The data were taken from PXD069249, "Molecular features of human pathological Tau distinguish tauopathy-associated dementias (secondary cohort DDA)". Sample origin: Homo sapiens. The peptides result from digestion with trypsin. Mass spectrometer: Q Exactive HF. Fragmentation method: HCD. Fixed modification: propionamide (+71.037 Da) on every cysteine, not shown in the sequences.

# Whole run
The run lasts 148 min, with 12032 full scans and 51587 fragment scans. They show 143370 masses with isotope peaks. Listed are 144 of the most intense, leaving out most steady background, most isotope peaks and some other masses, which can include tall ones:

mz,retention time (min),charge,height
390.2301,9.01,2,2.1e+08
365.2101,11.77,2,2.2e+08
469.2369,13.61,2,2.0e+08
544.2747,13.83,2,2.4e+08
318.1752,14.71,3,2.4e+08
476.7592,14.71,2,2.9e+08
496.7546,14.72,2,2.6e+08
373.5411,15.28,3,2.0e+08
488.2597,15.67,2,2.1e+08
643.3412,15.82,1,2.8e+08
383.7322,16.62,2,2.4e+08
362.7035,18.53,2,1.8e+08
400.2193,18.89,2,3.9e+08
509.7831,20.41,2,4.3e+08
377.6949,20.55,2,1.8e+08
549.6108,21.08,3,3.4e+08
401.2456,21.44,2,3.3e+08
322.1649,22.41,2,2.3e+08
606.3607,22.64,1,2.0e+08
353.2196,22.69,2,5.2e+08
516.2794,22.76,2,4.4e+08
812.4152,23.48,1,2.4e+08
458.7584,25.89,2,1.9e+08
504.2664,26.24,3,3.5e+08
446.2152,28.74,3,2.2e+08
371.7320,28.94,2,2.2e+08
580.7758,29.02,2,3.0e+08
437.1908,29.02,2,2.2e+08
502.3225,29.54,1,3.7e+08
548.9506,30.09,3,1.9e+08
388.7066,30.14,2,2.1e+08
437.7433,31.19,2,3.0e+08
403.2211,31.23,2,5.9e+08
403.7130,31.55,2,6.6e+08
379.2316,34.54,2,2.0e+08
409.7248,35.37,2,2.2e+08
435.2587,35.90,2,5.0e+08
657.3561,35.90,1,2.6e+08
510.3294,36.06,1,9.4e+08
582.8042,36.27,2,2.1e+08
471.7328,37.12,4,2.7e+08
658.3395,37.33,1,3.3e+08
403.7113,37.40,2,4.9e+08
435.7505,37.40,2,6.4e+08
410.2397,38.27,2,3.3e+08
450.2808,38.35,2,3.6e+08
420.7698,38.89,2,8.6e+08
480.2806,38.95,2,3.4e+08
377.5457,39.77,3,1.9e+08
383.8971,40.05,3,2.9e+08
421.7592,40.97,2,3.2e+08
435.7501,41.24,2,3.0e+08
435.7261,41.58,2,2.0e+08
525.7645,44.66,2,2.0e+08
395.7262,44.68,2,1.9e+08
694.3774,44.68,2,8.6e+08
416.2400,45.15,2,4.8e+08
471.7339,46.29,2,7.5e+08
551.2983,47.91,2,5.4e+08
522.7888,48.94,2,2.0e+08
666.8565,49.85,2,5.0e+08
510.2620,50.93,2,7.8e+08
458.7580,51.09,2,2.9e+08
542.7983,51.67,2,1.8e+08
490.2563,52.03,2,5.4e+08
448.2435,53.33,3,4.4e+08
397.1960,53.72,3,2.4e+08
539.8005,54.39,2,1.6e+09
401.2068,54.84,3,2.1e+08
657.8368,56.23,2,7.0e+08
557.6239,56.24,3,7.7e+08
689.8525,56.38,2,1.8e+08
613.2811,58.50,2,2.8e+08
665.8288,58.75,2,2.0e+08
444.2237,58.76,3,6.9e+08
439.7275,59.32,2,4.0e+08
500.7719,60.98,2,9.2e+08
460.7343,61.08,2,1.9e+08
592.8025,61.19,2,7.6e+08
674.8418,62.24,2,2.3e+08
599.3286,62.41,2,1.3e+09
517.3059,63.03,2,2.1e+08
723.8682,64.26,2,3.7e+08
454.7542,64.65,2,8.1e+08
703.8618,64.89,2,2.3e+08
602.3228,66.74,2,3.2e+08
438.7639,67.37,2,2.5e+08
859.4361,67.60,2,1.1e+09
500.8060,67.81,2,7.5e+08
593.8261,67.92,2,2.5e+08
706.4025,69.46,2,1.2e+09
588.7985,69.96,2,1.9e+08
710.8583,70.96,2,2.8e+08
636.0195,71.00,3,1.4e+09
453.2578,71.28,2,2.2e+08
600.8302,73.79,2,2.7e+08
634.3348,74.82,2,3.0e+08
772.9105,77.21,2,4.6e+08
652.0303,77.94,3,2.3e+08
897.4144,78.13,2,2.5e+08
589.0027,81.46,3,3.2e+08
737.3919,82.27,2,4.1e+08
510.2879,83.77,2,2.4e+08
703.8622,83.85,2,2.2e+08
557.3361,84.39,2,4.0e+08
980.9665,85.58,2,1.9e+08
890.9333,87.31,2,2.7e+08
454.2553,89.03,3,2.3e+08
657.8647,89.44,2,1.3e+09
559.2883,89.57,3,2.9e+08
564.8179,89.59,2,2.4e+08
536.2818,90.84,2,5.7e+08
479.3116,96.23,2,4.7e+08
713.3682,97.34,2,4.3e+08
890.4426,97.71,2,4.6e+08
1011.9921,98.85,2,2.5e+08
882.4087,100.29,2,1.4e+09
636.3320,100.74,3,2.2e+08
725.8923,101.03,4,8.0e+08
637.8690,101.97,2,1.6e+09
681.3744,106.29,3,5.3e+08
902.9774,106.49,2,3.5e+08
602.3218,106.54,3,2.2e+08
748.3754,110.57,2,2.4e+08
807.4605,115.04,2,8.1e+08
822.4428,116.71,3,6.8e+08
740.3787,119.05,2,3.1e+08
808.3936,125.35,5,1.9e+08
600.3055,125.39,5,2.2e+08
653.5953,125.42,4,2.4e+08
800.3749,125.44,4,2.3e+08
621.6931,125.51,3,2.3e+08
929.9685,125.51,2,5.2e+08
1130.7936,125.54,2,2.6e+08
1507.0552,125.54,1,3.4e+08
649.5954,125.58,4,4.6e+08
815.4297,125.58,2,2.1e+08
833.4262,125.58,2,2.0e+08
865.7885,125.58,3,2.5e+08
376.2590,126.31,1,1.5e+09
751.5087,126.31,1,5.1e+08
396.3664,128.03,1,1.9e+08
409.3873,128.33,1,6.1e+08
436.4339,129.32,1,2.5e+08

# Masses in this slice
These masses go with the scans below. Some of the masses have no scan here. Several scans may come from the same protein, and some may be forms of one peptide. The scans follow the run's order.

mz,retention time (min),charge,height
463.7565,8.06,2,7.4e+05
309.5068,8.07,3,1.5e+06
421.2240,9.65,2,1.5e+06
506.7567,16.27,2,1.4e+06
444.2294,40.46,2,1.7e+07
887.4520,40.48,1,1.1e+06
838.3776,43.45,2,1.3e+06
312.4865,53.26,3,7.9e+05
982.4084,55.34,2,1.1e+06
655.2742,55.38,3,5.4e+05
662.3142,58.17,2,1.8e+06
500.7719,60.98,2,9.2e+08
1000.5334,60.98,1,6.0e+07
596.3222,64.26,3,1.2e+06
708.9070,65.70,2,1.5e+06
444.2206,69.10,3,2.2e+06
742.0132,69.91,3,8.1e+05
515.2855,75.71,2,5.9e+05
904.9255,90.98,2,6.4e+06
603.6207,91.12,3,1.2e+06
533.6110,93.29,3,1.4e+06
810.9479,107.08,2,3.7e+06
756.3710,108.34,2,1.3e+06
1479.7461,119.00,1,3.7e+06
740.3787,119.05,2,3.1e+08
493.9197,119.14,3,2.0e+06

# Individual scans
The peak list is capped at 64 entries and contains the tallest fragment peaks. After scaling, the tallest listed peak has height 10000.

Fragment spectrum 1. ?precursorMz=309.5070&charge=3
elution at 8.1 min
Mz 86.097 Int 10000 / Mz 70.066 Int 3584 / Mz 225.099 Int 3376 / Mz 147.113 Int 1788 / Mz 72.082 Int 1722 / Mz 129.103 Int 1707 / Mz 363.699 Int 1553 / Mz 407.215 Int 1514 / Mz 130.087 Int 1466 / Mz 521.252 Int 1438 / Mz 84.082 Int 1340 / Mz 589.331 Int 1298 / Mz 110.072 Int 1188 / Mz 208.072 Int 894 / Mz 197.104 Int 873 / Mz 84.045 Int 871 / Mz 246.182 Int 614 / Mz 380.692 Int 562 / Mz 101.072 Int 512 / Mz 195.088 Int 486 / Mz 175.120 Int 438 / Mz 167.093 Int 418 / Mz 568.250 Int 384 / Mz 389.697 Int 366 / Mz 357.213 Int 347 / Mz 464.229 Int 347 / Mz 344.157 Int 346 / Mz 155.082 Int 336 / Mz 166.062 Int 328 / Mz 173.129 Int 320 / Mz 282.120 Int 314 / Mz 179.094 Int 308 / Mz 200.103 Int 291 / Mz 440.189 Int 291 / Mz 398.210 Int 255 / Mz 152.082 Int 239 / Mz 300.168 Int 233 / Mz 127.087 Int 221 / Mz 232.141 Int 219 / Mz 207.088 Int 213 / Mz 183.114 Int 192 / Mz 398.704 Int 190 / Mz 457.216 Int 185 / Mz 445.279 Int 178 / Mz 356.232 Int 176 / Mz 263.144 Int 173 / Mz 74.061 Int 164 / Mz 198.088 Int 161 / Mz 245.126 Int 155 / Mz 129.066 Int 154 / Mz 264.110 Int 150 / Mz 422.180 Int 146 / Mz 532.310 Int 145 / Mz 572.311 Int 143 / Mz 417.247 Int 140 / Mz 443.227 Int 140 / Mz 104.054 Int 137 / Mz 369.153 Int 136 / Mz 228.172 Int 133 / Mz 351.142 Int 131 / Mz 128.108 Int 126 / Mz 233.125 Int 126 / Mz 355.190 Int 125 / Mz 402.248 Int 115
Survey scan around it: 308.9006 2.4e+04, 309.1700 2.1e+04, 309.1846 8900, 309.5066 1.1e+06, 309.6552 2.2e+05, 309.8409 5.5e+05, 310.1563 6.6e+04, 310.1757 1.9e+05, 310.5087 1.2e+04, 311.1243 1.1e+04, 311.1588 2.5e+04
Explained peaks:
imm. L/I 86.097
internal SH 225.099
y1 147.113
imm. V 72.082
y1-H2O 129.103
y7^2 363.699
y8^2 407.215
y1-NH3 130.087
imm. K-NH3 84.082
y6 589.331
imm. H 110.072
internal SH-CO 197.104
imm. Q-NH3 84.045
y2 246.182
imm. Q 101.072
internal HG 195.088
internal HG-CO 167.093
y3-NH3 357.213
b5-H2O 464.229
internal GSAQ 344.157
a2 173.129
internal SHG 282.120
internal AQ 200.103
y8-H2O^2 398.210
internal SH-H2O 207.088
b2-H2O 183.114
y8-NH3^2 398.704
y4 445.279
y3-H2O 356.232
y1^2 74.061
internal SHG-H2O 264.110
y5 532.310
y6-NH3 572.311
internal SHGS 369.153
y2-H2O 228.172
Leading candidate: LSHGSAQVK
Posterior probability: 0.99

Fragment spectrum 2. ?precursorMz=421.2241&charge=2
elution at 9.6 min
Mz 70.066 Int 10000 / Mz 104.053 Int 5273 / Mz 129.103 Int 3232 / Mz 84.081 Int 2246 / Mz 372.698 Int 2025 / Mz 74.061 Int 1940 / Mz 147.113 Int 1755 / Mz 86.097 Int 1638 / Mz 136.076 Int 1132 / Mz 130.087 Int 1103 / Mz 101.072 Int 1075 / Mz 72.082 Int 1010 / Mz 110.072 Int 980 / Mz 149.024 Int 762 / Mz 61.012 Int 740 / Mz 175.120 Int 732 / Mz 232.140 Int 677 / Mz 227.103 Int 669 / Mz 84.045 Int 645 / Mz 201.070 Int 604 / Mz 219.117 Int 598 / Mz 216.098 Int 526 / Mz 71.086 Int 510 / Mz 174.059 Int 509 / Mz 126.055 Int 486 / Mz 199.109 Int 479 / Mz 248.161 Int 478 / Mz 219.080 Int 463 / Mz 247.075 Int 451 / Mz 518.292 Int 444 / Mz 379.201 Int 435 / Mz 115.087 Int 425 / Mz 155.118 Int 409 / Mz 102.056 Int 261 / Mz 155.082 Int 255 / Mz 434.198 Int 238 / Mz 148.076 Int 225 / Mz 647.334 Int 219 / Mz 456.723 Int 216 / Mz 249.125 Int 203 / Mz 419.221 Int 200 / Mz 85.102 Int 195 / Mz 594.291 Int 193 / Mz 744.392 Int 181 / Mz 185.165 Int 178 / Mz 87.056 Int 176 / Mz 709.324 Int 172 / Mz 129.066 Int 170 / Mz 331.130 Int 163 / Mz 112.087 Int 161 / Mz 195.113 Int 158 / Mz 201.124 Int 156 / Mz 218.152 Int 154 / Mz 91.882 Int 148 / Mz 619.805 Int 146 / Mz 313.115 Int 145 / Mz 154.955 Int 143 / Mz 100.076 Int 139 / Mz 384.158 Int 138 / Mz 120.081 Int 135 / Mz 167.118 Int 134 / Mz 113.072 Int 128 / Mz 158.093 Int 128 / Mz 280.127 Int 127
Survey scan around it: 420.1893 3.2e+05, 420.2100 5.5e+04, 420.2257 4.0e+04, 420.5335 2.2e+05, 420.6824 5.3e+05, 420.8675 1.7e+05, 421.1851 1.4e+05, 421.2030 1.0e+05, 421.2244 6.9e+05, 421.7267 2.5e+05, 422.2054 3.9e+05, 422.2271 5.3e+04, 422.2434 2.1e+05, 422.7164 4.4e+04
Explained peaks:
imm. P 70.066
y1-H2O 129.103
imm. K-NH3 84.081
y7^2 372.698
y1 147.113
y1-NH3 130.087
imm. V 72.082
imm. E-H2O 84.045
y5 518.292
imm. E 102.056
y6 647.334
y4 419.221
y7 744.392
imm. N 87.056
b2 195.113
y2-NH3 201.124
y2 218.152
a2 167.118
Leading candidate: PPEVSNAK
Posterior probability: 0.98

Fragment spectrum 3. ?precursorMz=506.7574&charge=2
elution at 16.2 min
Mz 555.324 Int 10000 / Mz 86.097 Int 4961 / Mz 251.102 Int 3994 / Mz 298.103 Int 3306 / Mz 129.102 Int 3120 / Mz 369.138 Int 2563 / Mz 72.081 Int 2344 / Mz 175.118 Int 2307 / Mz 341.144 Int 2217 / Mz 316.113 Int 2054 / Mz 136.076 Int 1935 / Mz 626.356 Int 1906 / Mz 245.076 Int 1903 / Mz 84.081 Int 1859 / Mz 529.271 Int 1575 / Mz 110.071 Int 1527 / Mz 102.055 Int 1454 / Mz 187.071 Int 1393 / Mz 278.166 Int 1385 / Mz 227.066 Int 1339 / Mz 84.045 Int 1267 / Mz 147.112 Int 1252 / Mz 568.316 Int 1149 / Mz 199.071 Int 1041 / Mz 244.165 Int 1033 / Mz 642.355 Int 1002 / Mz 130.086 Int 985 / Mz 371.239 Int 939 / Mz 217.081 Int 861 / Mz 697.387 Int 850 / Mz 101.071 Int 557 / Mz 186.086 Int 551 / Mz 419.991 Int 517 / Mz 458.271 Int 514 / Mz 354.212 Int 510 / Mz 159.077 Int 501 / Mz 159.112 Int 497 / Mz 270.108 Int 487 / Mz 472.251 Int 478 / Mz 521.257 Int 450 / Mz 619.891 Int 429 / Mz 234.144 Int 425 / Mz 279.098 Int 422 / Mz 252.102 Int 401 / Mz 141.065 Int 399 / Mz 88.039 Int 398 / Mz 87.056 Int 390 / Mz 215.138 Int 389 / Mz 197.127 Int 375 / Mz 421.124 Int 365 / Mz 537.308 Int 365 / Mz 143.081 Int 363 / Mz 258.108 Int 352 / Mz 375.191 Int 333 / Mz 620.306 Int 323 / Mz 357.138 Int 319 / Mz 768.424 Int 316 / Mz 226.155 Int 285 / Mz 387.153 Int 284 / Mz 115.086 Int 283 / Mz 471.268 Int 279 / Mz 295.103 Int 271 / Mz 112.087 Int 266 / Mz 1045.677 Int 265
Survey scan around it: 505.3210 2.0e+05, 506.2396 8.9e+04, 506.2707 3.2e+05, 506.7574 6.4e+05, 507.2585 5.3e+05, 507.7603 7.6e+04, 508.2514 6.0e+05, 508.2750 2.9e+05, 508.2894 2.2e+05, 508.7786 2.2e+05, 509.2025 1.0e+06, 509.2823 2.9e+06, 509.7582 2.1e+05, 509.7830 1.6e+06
Explained peaks:
y5 555.324
b3-H2O 298.103
b4-H2O 369.138
imm. V 72.081
y1 175.118
b3 316.113
y6 626.356
b2 245.076
a1 102.055
internal N[Deamidated]A 187.071
y5^2 278.166
b2-H2O 227.066
imm. E-H2O 84.045
y3 371.239
a2 217.081
y4 458.271
y3-NH3 354.212
internal N[Deamidated]A-CO 159.077
internal PV 197.127
y5-H2O 537.308
internal AA 143.081
internal N[Deamidated]AA 258.108
y8 768.424
b4 387.153
internal AA-CO 115.086
imm. R-NH3 112.087
Leading candidate: EN[Deamidated]AAAPSPVR
Posterior probability: 0.98

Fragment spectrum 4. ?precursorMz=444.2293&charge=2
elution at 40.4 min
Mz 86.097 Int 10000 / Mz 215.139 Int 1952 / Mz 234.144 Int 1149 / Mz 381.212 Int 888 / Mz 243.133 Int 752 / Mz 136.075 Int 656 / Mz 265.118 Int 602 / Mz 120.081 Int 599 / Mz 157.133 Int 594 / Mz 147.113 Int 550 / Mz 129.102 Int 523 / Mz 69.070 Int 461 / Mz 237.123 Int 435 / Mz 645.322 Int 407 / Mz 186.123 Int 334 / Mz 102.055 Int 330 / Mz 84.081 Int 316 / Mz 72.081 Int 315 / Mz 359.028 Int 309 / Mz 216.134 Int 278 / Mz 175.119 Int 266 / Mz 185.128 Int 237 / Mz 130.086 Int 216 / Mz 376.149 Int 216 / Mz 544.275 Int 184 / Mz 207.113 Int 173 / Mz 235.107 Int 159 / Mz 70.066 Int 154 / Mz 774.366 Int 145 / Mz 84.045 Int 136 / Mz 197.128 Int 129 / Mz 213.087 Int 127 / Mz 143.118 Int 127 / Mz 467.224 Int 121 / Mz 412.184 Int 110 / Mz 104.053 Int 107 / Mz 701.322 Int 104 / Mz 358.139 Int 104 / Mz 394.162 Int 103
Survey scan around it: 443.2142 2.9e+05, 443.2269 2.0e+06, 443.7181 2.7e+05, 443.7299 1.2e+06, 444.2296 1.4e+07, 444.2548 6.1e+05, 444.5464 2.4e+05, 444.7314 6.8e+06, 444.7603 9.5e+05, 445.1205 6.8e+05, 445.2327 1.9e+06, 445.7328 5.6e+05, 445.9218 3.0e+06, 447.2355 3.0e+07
Explained peaks:
imm. L/I 86.097
a2 215.139
y2 234.144
y3 381.212
b2 243.133
imm. Y 136.075
internal TY 265.118
imm. F 120.081
y1 147.113
y1-H2O 129.102
internal TY-CO 237.123
y5 645.322
imm. E 102.055
imm. K-NH3 84.081
y2-H2O 216.134
y1-NH3 130.086
internal ETY-H2O 376.149
y4 544.275
internal FS-CO 207.113
internal FS 235.107
y6 774.366
imm. E-H2O 84.045
internal TYF 412.184
internal ETY 394.162
Leading candidate: IETYFSK
Posterior probability: 0.99

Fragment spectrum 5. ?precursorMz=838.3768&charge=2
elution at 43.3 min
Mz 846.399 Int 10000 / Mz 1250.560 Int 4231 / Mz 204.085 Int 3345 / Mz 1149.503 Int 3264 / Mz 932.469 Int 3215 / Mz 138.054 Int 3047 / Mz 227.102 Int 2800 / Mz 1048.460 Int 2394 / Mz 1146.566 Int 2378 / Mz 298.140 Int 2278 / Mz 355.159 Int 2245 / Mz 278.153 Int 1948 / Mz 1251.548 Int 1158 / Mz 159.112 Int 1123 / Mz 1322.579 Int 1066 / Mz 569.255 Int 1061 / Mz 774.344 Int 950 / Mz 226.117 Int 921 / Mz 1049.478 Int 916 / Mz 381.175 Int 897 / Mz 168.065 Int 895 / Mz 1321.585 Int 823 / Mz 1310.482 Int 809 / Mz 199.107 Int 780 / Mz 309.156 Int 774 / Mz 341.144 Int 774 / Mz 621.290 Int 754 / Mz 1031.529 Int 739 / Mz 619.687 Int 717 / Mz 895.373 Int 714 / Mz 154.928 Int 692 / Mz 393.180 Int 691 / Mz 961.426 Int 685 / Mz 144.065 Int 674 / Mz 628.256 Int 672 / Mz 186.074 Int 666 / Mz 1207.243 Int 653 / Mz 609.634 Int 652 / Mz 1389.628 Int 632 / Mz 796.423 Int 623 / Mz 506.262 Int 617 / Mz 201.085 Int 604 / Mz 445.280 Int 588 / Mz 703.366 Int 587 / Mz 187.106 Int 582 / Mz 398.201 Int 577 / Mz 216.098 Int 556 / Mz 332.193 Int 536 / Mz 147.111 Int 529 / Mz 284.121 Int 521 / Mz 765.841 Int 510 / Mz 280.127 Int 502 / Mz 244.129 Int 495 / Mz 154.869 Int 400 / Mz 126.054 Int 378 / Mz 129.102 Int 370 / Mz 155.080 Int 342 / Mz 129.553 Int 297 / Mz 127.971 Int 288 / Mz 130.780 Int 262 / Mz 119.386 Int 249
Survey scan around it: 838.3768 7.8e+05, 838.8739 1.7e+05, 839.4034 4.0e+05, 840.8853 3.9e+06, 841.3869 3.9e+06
Explained peaks:
y7 846.399
y11 1250.560
y10 1149.503
internal PE 227.102
y9 1048.460
internal PEA 298.140
b4 355.159
y2 278.153
y12 isotope 1322.579
internal PQDLD 569.255
y14^2 774.344
b3 226.117
y12 1321.585
internal PE-CO 199.107
internal DPQ 341.144
y5 621.290
y3 393.180
y8 961.426
y4 506.262
internal EA 201.085
y1 147.111
internal GPE 284.121
y14-NH3^2 765.841
internal PEA-H2O 280.127
y1-H2O 129.102
internal GP 155.080
Leading candidate: AGPEATTSDPQDLDMK
Posterior probability: 0.99

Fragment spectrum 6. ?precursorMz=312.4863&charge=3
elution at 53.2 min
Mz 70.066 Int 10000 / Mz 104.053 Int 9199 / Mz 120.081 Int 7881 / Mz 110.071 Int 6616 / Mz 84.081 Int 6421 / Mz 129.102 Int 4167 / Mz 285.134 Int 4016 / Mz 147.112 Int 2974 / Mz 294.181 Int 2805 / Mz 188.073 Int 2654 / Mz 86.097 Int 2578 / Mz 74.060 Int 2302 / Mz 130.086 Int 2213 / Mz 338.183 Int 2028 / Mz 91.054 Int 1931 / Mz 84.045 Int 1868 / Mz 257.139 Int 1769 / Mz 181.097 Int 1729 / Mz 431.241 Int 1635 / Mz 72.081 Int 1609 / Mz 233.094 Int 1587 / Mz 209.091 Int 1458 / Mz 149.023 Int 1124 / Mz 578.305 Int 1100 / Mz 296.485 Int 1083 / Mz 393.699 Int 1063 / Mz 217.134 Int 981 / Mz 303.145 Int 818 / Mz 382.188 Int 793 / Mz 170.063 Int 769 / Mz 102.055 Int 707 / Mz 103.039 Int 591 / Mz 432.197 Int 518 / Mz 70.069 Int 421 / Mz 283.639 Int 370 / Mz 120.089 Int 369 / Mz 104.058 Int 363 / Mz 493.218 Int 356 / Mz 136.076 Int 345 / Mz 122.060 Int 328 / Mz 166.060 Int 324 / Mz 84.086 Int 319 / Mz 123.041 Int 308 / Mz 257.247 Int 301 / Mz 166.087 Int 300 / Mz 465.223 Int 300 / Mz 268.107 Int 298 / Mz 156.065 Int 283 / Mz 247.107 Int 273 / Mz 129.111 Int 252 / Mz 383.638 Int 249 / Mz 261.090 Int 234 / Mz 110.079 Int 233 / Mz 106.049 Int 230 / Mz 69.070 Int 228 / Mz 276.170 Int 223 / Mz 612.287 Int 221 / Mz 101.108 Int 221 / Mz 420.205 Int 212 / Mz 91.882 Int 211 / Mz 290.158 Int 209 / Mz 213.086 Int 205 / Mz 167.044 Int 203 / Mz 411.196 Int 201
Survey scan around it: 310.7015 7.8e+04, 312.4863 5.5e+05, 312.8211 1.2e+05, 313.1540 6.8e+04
Explained peaks:
imm. P 70.066
imm. M 104.053
imm. F 120.081
imm. H 110.071
imm. K-NH3 84.081
y1-H2O 129.102
internal FH 285.134
y1 147.112
y2 294.181
y1^2 74.060
y1-NH3 130.086
y5^2 338.183
imm. E-H2O 84.045
internal FH-CO 257.139
y3 431.241
a2 233.094
y4 578.305
y6-H2O^2 393.699
internal PFH 382.188
imm. E 102.055
b2 261.090
y2-H2O 276.170
imm. K 101.108
Leading candidate: MEPFHFK
Posterior probability: 0.95

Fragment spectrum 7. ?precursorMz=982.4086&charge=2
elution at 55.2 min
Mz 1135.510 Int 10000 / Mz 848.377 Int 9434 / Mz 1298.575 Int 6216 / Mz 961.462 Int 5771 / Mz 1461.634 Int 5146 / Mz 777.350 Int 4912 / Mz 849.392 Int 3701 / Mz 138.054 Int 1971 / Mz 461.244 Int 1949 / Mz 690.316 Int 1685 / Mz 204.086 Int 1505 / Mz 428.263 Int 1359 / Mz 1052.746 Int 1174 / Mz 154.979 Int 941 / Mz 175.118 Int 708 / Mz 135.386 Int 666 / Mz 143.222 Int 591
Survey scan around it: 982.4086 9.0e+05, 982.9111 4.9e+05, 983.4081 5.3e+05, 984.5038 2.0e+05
Explained peaks:
y11 1135.510
y9 848.377
y12 1298.575
y10 961.462
y13 1461.634
y8 777.350
y5 461.244
y7 690.316
y1 175.118
Leading candidate: DDSGQYYCIASNDAGSAR
Posterior probability: 0.99

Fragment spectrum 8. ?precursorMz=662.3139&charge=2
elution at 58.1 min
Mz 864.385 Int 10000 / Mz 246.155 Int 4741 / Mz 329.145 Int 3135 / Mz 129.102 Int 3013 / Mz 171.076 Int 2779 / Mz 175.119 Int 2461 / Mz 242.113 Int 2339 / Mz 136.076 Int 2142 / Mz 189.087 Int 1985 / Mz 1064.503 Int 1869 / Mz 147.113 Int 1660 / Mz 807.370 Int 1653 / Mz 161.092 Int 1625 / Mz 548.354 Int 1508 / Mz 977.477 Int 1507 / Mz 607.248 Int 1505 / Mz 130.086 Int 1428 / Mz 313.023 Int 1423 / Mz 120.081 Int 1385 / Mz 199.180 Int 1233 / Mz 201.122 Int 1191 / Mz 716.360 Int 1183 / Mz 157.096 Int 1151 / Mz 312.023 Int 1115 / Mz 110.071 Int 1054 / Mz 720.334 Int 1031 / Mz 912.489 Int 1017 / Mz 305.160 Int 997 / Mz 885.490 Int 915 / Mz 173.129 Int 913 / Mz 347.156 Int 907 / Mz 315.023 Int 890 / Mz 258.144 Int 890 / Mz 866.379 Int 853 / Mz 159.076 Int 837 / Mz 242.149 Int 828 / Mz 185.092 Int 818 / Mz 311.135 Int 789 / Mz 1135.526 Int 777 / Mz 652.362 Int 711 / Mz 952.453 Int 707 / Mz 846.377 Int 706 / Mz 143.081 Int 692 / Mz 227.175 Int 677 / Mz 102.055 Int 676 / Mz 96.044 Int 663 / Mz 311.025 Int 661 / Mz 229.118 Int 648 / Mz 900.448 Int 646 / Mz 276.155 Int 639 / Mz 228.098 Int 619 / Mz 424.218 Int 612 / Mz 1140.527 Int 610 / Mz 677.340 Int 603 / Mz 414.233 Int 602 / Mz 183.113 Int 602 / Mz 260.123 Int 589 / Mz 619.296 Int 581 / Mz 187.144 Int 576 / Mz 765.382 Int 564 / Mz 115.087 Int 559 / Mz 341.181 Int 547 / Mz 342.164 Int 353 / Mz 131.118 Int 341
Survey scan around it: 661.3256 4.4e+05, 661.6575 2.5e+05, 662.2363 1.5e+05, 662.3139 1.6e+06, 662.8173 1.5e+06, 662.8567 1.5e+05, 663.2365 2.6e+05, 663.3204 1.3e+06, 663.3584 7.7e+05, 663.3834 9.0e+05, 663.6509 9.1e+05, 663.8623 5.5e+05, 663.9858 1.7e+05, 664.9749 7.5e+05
Explained peaks: no ion series assigned
Leading candidate: unknown

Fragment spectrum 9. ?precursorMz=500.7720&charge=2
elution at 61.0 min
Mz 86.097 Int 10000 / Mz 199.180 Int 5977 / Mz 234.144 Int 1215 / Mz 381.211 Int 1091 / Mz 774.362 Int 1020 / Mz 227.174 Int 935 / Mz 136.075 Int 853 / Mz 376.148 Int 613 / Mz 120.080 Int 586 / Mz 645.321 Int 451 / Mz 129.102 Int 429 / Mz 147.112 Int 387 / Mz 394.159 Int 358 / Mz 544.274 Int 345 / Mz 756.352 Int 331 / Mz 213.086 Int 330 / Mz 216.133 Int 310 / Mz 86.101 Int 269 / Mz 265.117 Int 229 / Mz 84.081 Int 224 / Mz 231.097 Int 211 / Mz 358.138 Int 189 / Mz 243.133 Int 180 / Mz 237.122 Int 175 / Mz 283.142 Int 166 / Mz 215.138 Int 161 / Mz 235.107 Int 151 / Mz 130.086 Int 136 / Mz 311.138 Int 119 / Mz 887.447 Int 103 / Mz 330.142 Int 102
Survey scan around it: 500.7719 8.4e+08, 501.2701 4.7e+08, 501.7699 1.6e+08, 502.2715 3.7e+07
Against scan 4, the neutral mass is about 113.09 Da heavier. Shared peaks include that scan's y1, y2, y3, y4, y5 and y6.
Explained peaks:
imm. L/I 86.097
a2 199.180
y2 234.144
y3 381.211
y6 774.362
b2 227.174
imm. Y 136.075
internal ETY-H2O 376.148
imm. F 120.080
y5 645.321
y1-H2O 129.102
y1 147.112
internal ETY 394.159
y4 544.274
y6-H2O 756.352
internal ET-H2O 213.086
y2-H2O 216.133
internal TY 265.117
imm. K-NH3 84.081
internal ET 231.097
internal IE 243.133
internal TY-CO 237.122
internal YF-CO 283.142
internal IE-CO 215.138
internal FS 235.107
y1-NH3 130.086
internal YF 311.138
y7 887.447
Leading candidate: LIETYFSK
Posterior probability: 0.99

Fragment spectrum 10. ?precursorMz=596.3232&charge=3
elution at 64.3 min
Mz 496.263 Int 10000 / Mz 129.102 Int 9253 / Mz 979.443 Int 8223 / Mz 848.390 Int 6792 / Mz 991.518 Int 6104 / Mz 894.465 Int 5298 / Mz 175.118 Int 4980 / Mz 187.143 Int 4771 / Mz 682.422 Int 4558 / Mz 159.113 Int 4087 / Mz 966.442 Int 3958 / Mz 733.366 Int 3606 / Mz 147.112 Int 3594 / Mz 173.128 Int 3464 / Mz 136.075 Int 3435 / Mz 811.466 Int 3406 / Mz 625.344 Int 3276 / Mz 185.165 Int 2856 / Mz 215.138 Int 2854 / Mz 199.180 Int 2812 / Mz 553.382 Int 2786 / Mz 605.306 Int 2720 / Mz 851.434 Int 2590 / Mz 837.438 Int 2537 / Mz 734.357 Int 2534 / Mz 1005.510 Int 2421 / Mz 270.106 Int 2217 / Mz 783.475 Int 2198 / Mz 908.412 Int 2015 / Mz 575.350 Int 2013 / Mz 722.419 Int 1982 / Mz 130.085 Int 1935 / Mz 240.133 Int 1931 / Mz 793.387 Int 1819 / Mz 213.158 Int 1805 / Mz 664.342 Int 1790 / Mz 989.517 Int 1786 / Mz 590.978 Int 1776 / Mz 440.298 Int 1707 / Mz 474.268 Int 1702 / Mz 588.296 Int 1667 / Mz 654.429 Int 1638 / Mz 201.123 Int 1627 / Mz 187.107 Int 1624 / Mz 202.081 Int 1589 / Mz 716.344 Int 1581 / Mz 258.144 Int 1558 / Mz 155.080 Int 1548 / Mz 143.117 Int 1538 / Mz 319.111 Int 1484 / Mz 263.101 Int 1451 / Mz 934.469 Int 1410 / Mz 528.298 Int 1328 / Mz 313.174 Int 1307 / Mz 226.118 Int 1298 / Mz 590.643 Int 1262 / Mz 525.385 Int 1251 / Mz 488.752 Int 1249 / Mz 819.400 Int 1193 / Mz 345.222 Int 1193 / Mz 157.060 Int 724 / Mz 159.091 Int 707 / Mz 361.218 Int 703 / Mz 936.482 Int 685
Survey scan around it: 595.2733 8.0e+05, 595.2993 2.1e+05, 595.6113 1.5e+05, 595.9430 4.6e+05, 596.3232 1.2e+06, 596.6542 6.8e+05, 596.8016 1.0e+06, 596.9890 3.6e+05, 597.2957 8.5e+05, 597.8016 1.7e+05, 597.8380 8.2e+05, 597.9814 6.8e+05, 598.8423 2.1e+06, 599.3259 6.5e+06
Explained peaks:
y7 848.390
y1 175.118
b6 682.422
y6 733.366
b7 811.466
b5 553.382
y5 605.306
a7 783.475
prec-NH3^3 isotope 590.978
b4 440.298
y4 474.268
a6 654.429
y6-NH3 716.344
prec-NH3^3 590.643
a5 525.385
y8^2 488.752
y3 345.222
Leading candidate: RLGLLEEKDQMEAVR
Posterior probability: 0.99
Likely also present: SNPGDFTLSVR (2+, m/z 596.80): b2 202.081, y3 361.218, y5 575.350, y6 722.419, y8 894.465, y9 991.518

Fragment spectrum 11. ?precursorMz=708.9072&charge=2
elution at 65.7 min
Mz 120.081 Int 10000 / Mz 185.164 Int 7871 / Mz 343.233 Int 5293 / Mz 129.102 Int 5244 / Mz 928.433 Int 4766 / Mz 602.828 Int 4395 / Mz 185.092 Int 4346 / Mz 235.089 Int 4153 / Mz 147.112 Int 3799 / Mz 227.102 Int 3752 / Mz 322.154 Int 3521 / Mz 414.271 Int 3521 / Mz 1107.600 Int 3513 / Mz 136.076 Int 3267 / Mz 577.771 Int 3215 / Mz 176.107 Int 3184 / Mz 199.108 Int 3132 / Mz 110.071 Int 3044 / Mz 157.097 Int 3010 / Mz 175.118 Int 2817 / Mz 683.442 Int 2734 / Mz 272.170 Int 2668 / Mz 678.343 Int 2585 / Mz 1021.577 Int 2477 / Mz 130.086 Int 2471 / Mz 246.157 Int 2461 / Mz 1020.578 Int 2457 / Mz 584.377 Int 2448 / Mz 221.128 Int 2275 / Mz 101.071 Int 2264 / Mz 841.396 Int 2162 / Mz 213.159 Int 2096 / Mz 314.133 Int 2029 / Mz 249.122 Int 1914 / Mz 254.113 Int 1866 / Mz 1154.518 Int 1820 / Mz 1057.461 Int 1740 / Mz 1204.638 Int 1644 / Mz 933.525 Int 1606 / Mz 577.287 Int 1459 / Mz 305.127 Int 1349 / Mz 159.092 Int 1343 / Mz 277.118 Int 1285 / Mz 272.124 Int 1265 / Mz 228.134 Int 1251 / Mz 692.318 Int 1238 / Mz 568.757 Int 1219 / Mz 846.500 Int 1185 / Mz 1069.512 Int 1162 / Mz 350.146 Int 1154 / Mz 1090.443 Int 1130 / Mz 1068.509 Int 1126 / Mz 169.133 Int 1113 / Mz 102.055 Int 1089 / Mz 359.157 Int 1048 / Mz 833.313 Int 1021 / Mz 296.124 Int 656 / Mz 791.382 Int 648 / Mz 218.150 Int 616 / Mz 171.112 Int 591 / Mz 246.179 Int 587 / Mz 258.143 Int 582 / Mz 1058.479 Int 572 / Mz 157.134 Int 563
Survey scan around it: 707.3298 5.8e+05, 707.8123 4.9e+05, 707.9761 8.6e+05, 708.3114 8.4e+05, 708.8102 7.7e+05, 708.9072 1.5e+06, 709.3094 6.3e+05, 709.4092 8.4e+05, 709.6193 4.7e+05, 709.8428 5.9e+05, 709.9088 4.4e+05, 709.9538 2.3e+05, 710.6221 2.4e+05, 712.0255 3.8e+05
Explained peaks:
a2 185.164
y3 343.233
y1-H2O 129.102
y12^2 602.828
y1 147.112
y4 414.271
y11 1107.600
imm. Y 136.076
y7 683.442
y10 isotope 1021.577
y1-NH3 130.086
y10 1020.578
y6 584.377
b2 213.159
internal PSS-H2O 254.113
y12 1204.638
y9 933.525
internal PSS 272.124
y8 846.500
internal PSSS 359.157
y2 246.179
Leading candidate: LVPSSSYVAVAPVK
Posterior probability: 0.99

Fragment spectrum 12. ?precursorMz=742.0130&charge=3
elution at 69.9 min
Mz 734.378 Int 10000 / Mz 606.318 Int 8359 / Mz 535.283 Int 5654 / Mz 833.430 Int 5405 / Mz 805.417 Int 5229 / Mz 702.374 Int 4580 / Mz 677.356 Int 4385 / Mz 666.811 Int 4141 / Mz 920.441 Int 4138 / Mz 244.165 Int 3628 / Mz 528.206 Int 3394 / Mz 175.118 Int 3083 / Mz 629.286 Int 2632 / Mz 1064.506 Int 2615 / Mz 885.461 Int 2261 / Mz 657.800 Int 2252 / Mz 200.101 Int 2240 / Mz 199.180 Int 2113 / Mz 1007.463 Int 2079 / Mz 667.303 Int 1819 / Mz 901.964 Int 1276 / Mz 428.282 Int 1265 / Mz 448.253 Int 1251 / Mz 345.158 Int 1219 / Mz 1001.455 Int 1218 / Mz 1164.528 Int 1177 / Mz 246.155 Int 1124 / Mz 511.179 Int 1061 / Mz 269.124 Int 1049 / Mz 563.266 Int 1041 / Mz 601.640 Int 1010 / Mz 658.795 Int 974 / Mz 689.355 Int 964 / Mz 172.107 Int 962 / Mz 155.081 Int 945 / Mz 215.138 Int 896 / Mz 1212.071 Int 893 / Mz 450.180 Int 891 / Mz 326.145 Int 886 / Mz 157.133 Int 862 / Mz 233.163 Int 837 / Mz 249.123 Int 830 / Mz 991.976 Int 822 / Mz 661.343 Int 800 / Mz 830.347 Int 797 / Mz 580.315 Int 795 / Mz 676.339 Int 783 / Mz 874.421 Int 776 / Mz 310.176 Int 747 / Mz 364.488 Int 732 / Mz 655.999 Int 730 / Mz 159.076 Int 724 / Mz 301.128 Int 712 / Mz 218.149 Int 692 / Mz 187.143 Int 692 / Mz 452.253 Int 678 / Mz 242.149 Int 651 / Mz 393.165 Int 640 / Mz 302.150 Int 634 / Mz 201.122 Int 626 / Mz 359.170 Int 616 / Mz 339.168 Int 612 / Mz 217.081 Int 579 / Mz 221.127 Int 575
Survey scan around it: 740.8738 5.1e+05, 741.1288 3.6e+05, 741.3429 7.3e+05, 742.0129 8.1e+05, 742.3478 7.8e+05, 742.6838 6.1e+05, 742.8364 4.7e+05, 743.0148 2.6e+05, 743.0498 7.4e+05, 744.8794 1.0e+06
Explained peaks:
y8 734.378
y6 606.318
y5 535.283
y9 805.417
y7 677.356
y15^2 666.811
y10 920.441
internal PGNGSD 528.206
y1 175.118
y12 1064.506
y15-H2O^2 657.800
internal AGA 200.101
y11 1007.463
y4 448.253
b3 345.158
y2 246.155
internal PGN 269.124
b5 563.266
internal PG 155.081
internal GCFA 450.180
internal PGNG 326.145
b6 676.339
b8-H2O 874.421
internal AS 159.076
internal LS 201.122
internal SE 217.081
Leading candidate: IGCFALSEPGNGSDAGAASTTAR
Posterior probability: 0.99

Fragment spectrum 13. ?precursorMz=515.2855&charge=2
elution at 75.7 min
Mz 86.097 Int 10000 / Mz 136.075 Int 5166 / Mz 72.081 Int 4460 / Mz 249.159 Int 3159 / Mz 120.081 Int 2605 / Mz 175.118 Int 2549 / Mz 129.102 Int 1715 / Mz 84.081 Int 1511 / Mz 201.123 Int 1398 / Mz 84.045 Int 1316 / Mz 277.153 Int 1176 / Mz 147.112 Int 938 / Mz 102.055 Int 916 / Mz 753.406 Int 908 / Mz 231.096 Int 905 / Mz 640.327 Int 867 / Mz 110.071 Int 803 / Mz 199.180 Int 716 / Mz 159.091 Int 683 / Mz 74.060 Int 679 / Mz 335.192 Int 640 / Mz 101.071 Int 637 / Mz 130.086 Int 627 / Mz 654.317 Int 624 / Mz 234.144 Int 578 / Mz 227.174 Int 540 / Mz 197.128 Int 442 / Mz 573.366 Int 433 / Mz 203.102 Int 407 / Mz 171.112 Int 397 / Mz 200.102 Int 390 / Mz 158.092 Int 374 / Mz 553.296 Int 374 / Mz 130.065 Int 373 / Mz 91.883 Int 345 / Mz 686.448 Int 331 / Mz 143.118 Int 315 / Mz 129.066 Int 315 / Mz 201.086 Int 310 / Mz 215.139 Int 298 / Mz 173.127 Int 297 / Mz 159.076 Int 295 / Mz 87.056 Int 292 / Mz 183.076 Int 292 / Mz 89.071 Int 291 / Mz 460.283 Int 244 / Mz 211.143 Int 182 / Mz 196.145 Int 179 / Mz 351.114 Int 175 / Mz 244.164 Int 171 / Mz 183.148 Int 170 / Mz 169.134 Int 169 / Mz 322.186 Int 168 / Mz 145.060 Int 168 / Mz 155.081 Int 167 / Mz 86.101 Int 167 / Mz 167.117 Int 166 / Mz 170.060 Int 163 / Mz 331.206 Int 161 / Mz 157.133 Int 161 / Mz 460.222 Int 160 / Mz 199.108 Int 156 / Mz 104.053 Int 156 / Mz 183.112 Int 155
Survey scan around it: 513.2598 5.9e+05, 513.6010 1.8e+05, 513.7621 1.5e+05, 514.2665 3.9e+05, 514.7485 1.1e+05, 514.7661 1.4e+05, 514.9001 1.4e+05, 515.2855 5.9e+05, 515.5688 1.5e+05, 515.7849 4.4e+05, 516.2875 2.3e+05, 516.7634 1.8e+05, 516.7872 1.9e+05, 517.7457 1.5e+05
Explained peaks:
imm. L/I 86.097
imm. Y 136.075
a2 249.159
imm. F 120.081
y1-H2O 129.102
imm. K-NH3 84.081
internal LS 201.123
b2 277.153
y1 147.112
y7 753.406
y6 640.327
imm. T 74.060
y3 335.192
y1-NH3 130.086
y2 234.144
y5 553.296
internal LS-CO 173.127
internal SA 159.076
internal LS-H2O 183.112
Leading candidate: LYLSAFTSK
Posterior probability: 0.80
Also possible: something else, probability 0.20

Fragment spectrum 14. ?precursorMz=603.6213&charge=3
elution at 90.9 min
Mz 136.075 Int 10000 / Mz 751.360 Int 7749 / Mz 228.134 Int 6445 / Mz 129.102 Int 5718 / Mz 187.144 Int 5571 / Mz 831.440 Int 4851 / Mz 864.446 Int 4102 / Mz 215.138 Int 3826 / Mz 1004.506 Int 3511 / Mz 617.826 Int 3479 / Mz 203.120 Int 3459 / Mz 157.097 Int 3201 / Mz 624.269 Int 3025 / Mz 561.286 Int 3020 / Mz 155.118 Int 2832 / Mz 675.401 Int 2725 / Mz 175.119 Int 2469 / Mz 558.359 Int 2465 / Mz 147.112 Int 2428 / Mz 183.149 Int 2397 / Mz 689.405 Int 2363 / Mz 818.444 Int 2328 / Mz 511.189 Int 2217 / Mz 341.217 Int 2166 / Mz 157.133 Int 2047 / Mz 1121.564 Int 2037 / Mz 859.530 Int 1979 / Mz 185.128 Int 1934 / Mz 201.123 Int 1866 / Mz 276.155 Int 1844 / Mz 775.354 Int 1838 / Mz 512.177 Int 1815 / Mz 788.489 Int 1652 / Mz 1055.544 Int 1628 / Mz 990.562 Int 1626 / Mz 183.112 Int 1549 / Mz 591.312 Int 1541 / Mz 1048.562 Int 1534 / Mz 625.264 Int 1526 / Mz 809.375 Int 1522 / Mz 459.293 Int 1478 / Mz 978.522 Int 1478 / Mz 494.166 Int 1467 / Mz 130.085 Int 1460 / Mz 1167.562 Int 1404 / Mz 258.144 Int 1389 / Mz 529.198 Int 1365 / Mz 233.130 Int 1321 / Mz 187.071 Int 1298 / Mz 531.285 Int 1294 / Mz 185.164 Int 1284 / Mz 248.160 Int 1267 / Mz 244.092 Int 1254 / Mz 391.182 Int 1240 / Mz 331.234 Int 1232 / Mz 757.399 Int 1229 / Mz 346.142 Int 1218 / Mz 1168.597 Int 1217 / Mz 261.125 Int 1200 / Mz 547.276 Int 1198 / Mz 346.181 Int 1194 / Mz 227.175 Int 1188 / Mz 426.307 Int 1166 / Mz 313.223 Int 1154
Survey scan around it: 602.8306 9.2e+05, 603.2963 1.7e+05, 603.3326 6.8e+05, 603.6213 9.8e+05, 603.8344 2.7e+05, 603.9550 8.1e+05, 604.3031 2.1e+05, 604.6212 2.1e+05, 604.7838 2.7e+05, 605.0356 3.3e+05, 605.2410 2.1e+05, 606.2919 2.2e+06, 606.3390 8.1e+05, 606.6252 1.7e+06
Explained peaks:
imm. Y 136.075
y1-H2O 129.102
y9 1004.506
b7-H2O 624.269
y5 558.359
y1 147.112
y6 689.405
y7 818.444
b6-H2O 511.189
b6-NH3 512.177
y4 459.293
y1-NH3 130.085
y10 1167.562
b6 529.198
b2 187.071
b3 244.092
y3 331.234
y3-H2O 313.223
Leading candidate: EGGGNNLYGEEMVQALK
Posterior probability: 0.99
Likely also present: TLMALGSLAVTK (2+, m/z 602.85): b2 215.138, y2 248.160, b3 346.181, y7 675.401, y8 788.489, y10 990.562

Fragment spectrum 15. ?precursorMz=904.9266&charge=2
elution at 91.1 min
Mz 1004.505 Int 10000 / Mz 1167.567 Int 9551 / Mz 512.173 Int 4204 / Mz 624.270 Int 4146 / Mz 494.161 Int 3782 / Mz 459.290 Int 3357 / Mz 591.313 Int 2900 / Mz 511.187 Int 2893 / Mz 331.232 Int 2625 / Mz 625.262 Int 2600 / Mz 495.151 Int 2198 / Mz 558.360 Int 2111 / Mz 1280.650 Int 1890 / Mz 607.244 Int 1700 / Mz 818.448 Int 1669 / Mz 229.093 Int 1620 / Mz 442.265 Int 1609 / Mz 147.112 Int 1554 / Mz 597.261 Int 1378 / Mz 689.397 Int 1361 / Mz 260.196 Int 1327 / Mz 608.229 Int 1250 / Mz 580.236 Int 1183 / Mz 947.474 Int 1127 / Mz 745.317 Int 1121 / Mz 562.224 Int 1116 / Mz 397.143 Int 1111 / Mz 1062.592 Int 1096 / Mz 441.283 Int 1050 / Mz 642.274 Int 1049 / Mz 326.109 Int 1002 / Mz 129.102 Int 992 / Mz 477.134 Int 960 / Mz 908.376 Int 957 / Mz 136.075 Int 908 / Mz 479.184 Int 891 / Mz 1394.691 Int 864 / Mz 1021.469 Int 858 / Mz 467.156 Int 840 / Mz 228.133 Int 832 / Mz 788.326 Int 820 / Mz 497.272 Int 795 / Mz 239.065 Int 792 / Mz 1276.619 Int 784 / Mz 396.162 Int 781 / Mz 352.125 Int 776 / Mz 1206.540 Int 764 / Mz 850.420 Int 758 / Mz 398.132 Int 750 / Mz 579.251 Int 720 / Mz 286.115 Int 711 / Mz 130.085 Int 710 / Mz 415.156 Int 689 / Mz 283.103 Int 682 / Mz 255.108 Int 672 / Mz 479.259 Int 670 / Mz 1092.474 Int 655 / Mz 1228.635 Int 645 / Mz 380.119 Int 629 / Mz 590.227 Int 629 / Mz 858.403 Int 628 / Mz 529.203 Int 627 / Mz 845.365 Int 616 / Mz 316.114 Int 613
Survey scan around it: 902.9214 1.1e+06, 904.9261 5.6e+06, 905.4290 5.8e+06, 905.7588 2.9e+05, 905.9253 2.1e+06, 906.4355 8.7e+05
The same neutral mass as scan 14, at another charge and at about the same time. Shared peaks include scan 14's y1, y3, y4, y5, y6, y7, y9 and y10.
Explained peaks:
y9 1004.505
y10 1167.567
b6-NH3 512.173
b7-H2O 624.270
y4 459.290
b6-H2O 511.187
y3 331.232
b7-NH3 625.262
y5 558.360
y11 1280.650
y7 818.448
internal NN 229.093
y4-NH3 442.265
y1 147.112
y6 689.397
y2 260.196
y8 947.474
b5-H2O 397.143
y4-H2O 441.283
b7 642.274
y1-H2O 129.102
imm. Y 136.075
y12 1394.691
internal NL 228.133
b8-NH3 788.326
b5-NH3 398.132
internal GNN 286.115
y1-NH3 130.085
b5 415.156
b4-H2O 283.103
b6 529.203
internal GEE 316.114
Leading candidate: EGGGNNLYGEEMVQALK
Posterior probability: 0.99

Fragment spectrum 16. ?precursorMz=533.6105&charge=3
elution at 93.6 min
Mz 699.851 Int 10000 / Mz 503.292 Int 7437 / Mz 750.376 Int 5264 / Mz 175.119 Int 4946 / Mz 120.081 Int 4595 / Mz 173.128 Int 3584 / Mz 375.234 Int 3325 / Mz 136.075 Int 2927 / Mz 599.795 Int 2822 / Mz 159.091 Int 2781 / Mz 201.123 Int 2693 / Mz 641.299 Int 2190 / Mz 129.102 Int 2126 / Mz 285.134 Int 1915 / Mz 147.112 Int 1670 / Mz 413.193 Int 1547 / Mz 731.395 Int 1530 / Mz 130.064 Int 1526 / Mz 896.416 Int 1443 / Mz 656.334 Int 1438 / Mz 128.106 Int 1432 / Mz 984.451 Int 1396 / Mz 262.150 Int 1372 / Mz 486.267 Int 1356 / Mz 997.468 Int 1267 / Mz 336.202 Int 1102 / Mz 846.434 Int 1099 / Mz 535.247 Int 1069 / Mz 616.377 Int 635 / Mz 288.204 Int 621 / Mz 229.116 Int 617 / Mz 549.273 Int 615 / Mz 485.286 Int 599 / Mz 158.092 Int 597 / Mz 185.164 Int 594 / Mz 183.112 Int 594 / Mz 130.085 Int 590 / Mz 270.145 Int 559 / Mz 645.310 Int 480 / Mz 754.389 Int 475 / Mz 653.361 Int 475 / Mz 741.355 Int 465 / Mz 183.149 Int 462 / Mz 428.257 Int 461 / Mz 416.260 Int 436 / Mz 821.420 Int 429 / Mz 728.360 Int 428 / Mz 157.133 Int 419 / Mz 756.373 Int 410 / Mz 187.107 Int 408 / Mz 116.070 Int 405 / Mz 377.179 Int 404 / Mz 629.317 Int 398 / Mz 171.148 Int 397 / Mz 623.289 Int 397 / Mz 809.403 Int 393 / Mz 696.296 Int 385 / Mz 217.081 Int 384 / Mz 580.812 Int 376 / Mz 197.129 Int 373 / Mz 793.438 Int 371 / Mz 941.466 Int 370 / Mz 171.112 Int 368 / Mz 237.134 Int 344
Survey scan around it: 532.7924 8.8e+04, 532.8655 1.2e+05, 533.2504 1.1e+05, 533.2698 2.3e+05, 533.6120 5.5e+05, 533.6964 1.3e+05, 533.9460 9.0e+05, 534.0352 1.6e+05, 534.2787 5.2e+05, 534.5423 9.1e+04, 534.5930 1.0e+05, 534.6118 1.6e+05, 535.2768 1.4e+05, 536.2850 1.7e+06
Explained peaks:
y12^2 699.851
y4 503.292
y13^2 750.376
y1 175.119
a2 173.128
y3 375.234
y10^2 599.795
b2 201.123
y11^2 656.334
y4-NH3 486.267
y2 288.204
y9^2 549.273
y4-H2O 485.286
y1-NH3 158.092
b2-H2O 183.112
b3-H2O 270.145
Leading candidate: VTSLTACLVDQSLR, carrying a sodium ion in place of a proton (+21.982 Da) at an undetermined site
Posterior probability: 0.90

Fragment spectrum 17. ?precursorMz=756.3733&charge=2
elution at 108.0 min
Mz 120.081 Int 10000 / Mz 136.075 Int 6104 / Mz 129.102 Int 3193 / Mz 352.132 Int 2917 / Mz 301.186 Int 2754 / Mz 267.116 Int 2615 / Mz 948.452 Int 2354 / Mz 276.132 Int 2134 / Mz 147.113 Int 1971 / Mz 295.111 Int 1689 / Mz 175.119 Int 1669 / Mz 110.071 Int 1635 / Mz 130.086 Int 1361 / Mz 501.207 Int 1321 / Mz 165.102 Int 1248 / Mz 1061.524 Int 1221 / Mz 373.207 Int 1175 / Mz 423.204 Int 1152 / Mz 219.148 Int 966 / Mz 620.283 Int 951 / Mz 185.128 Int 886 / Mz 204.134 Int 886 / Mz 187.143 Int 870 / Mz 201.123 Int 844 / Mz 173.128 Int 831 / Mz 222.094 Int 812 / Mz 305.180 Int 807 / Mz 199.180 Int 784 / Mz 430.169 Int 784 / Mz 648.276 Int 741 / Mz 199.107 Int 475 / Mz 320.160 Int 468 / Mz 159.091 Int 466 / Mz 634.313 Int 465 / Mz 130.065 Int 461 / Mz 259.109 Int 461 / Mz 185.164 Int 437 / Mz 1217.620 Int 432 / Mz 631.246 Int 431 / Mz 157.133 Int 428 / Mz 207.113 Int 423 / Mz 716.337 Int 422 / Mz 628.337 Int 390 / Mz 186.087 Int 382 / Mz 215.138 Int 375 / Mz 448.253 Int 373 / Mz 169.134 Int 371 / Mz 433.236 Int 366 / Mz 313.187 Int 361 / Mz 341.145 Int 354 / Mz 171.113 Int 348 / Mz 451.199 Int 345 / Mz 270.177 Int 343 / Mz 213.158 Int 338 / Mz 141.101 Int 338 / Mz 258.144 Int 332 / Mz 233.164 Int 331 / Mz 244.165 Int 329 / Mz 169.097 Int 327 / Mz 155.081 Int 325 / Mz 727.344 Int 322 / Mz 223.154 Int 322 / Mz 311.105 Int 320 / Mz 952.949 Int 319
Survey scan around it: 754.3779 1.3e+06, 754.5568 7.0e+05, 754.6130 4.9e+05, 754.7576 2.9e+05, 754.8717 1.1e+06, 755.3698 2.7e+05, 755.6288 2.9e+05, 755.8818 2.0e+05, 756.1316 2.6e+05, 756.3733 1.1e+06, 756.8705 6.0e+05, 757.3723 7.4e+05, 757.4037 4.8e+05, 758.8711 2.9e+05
Explained peaks:
imm. F 120.081
imm. Y 136.075
y1-H2O 129.102
b3 352.132
y3 301.186
a2 267.116
y8 948.452
y1 147.113
b2 295.111
y1-NH3 130.086
internal PW[Dioxidation]NA 501.207
y9 1061.524
a4 423.204
y2 204.134
internal PW[Dioxidation]N 430.169
internal PW[Dioxidation]NAF 648.276
internal YGV 320.160
imm. W 159.091
internal VL-CO 185.164
y11 1217.620
internal NA 186.087
y4 448.253
b4 451.199
internal VL 213.158
internal PG 155.081
Leading candidate: MYGVLPW[Dioxidation]NAFPGK
Posterior probability: 0.85
Also possible: something else, probability 0.15

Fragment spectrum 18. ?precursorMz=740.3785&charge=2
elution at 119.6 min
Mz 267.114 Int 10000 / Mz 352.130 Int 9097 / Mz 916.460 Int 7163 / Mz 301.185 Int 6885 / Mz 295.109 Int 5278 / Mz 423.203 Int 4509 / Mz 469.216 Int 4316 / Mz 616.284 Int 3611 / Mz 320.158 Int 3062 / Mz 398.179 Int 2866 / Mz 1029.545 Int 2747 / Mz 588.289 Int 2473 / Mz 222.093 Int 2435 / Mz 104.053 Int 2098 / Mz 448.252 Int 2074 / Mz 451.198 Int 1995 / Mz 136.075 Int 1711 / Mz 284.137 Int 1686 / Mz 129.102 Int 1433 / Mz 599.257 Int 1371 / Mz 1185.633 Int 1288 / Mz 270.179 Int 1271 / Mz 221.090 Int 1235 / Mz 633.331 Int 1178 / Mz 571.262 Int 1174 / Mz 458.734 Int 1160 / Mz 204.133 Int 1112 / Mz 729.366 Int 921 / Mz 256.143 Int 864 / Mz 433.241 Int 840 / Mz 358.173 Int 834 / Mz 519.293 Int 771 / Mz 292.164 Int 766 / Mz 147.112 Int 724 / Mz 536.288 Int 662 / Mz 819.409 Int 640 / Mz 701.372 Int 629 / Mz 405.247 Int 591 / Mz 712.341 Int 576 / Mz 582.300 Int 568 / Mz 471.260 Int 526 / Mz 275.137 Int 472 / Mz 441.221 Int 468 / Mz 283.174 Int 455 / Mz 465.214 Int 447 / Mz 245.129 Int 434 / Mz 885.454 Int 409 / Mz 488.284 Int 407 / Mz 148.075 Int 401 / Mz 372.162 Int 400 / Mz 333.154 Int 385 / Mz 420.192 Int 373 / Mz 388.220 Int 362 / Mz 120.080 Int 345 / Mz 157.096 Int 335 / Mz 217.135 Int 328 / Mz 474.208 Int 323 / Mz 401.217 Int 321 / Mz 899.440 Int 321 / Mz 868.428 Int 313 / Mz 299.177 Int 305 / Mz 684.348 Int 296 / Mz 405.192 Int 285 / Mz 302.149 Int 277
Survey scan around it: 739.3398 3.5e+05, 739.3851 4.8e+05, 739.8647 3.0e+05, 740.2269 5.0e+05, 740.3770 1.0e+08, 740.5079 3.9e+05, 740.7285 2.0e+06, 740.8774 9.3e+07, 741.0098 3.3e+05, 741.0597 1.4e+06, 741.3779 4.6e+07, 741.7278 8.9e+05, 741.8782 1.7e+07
Compared with scan 17, the neutral mass is about 31.99 Da lighter. The peaks in common include scan 17's b2, b3, b4, y1, y2, y3 and y4. Shifted by that mass: scan 17's y8 to 916.460, y9 to 1029.545, y11 to 1185.633.
Explained peaks:
a2 267.114
b3 352.130
y8 916.460
y3 301.185
b2 295.109
a4 423.203
internal PWNA 469.216
internal PWNAF 616.284
internal YGV 320.158
internal PWN 398.179
y9 1029.545
imm. M 104.053
y4 448.252
b4 451.198
imm. Y 136.075
internal PW 284.137
y1-H2O 129.102
y11 1185.633
internal GVL 270.179
internal YG 221.090
y6 633.331
y8^2 458.734
y2 204.133
internal PW-CO 256.143
internal YGVL 433.241
y5 519.293
y1 147.112
y7 819.409
y3-H2O 283.174
internal FP 245.129
internal WNA 372.162
internal NAF 333.154
imm. F 120.080
internal GV 157.096
y8-NH3 899.440
internal FPG 302.149
Leading candidate: MYGVLPWNAFPGK
Posterior probability: 0.99

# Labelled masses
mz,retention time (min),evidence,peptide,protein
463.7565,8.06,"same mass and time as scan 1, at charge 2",LSHGSAQVK,HBA1 (or a close relative)
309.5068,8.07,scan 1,LSHGSAQVK,HBA1 (or a close relative)
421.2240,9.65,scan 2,PPEVSNAK,DPP6
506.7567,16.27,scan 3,EN[Deamidated]AAAPSPVR,PALM
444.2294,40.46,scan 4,IETYFSK,PLP1
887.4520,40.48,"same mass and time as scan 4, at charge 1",IETYFSK,PLP1
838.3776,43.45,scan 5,AGPEATTSDPQDLDMK,PALM
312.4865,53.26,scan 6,MEPFHFK,SERPING1
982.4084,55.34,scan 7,DDSGQYYCIASNDAGSAR,JAM3
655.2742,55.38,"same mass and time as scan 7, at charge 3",DDSGQYYCIASNDAGSAR,JAM3
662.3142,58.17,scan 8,no label,-
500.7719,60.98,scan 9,LIETYFSK,PLP1
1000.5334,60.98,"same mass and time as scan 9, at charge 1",LIETYFSK,PLP1
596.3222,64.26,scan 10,RLGLLEEKDQMEAVR,DPP6
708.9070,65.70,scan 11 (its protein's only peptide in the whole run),LVPSSSYVAVAPVK,ATP2B4 (or a close relative) (rests on one peptide)
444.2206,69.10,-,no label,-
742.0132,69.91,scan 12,IGCFALSEPGNGSDAGAASTTAR,ACADS
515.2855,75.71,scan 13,LYLSAFTSK (uncertain),"THY1, if the peptide is right"
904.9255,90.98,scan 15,EGGGNNLYGEEMVQALK,GSS
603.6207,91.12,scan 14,EGGGNNLYGEEMVQALK,GSS
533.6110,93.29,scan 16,VTSLTACLVDQSLR with a sodium ion in place of a proton (+21.982 Da); the site is not settled,THY1
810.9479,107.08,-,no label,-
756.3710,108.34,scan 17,MYGVLPW[Dioxidation]NAFPGK,PLP1
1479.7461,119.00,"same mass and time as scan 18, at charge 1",MYGVLPWNAFPGK,PLP1
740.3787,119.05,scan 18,MYGVLPWNAFPGK,PLP1
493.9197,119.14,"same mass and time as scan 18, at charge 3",MYGVLPWNAFPGK,PLP1

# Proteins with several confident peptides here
- Scans 2 and 10: 2 peptides of A-type potassium channel modulatory protein DPP6 (DPP6, P42658). These scans cover residues 234-241 and 679-693 of its 865 residues.
- Scans 3 and 5: 2 peptides of Paralemmin-1 (PALM, O75781). These scans cover residues 110-119 and 362-377 of its 387 residues.
- Scans 4, 9, 17 and 18: 3 peptides of Myelin proteolipid protein (PLP1, P60201). These scans cover residues 46-53 and 206-218 of its 277 residues.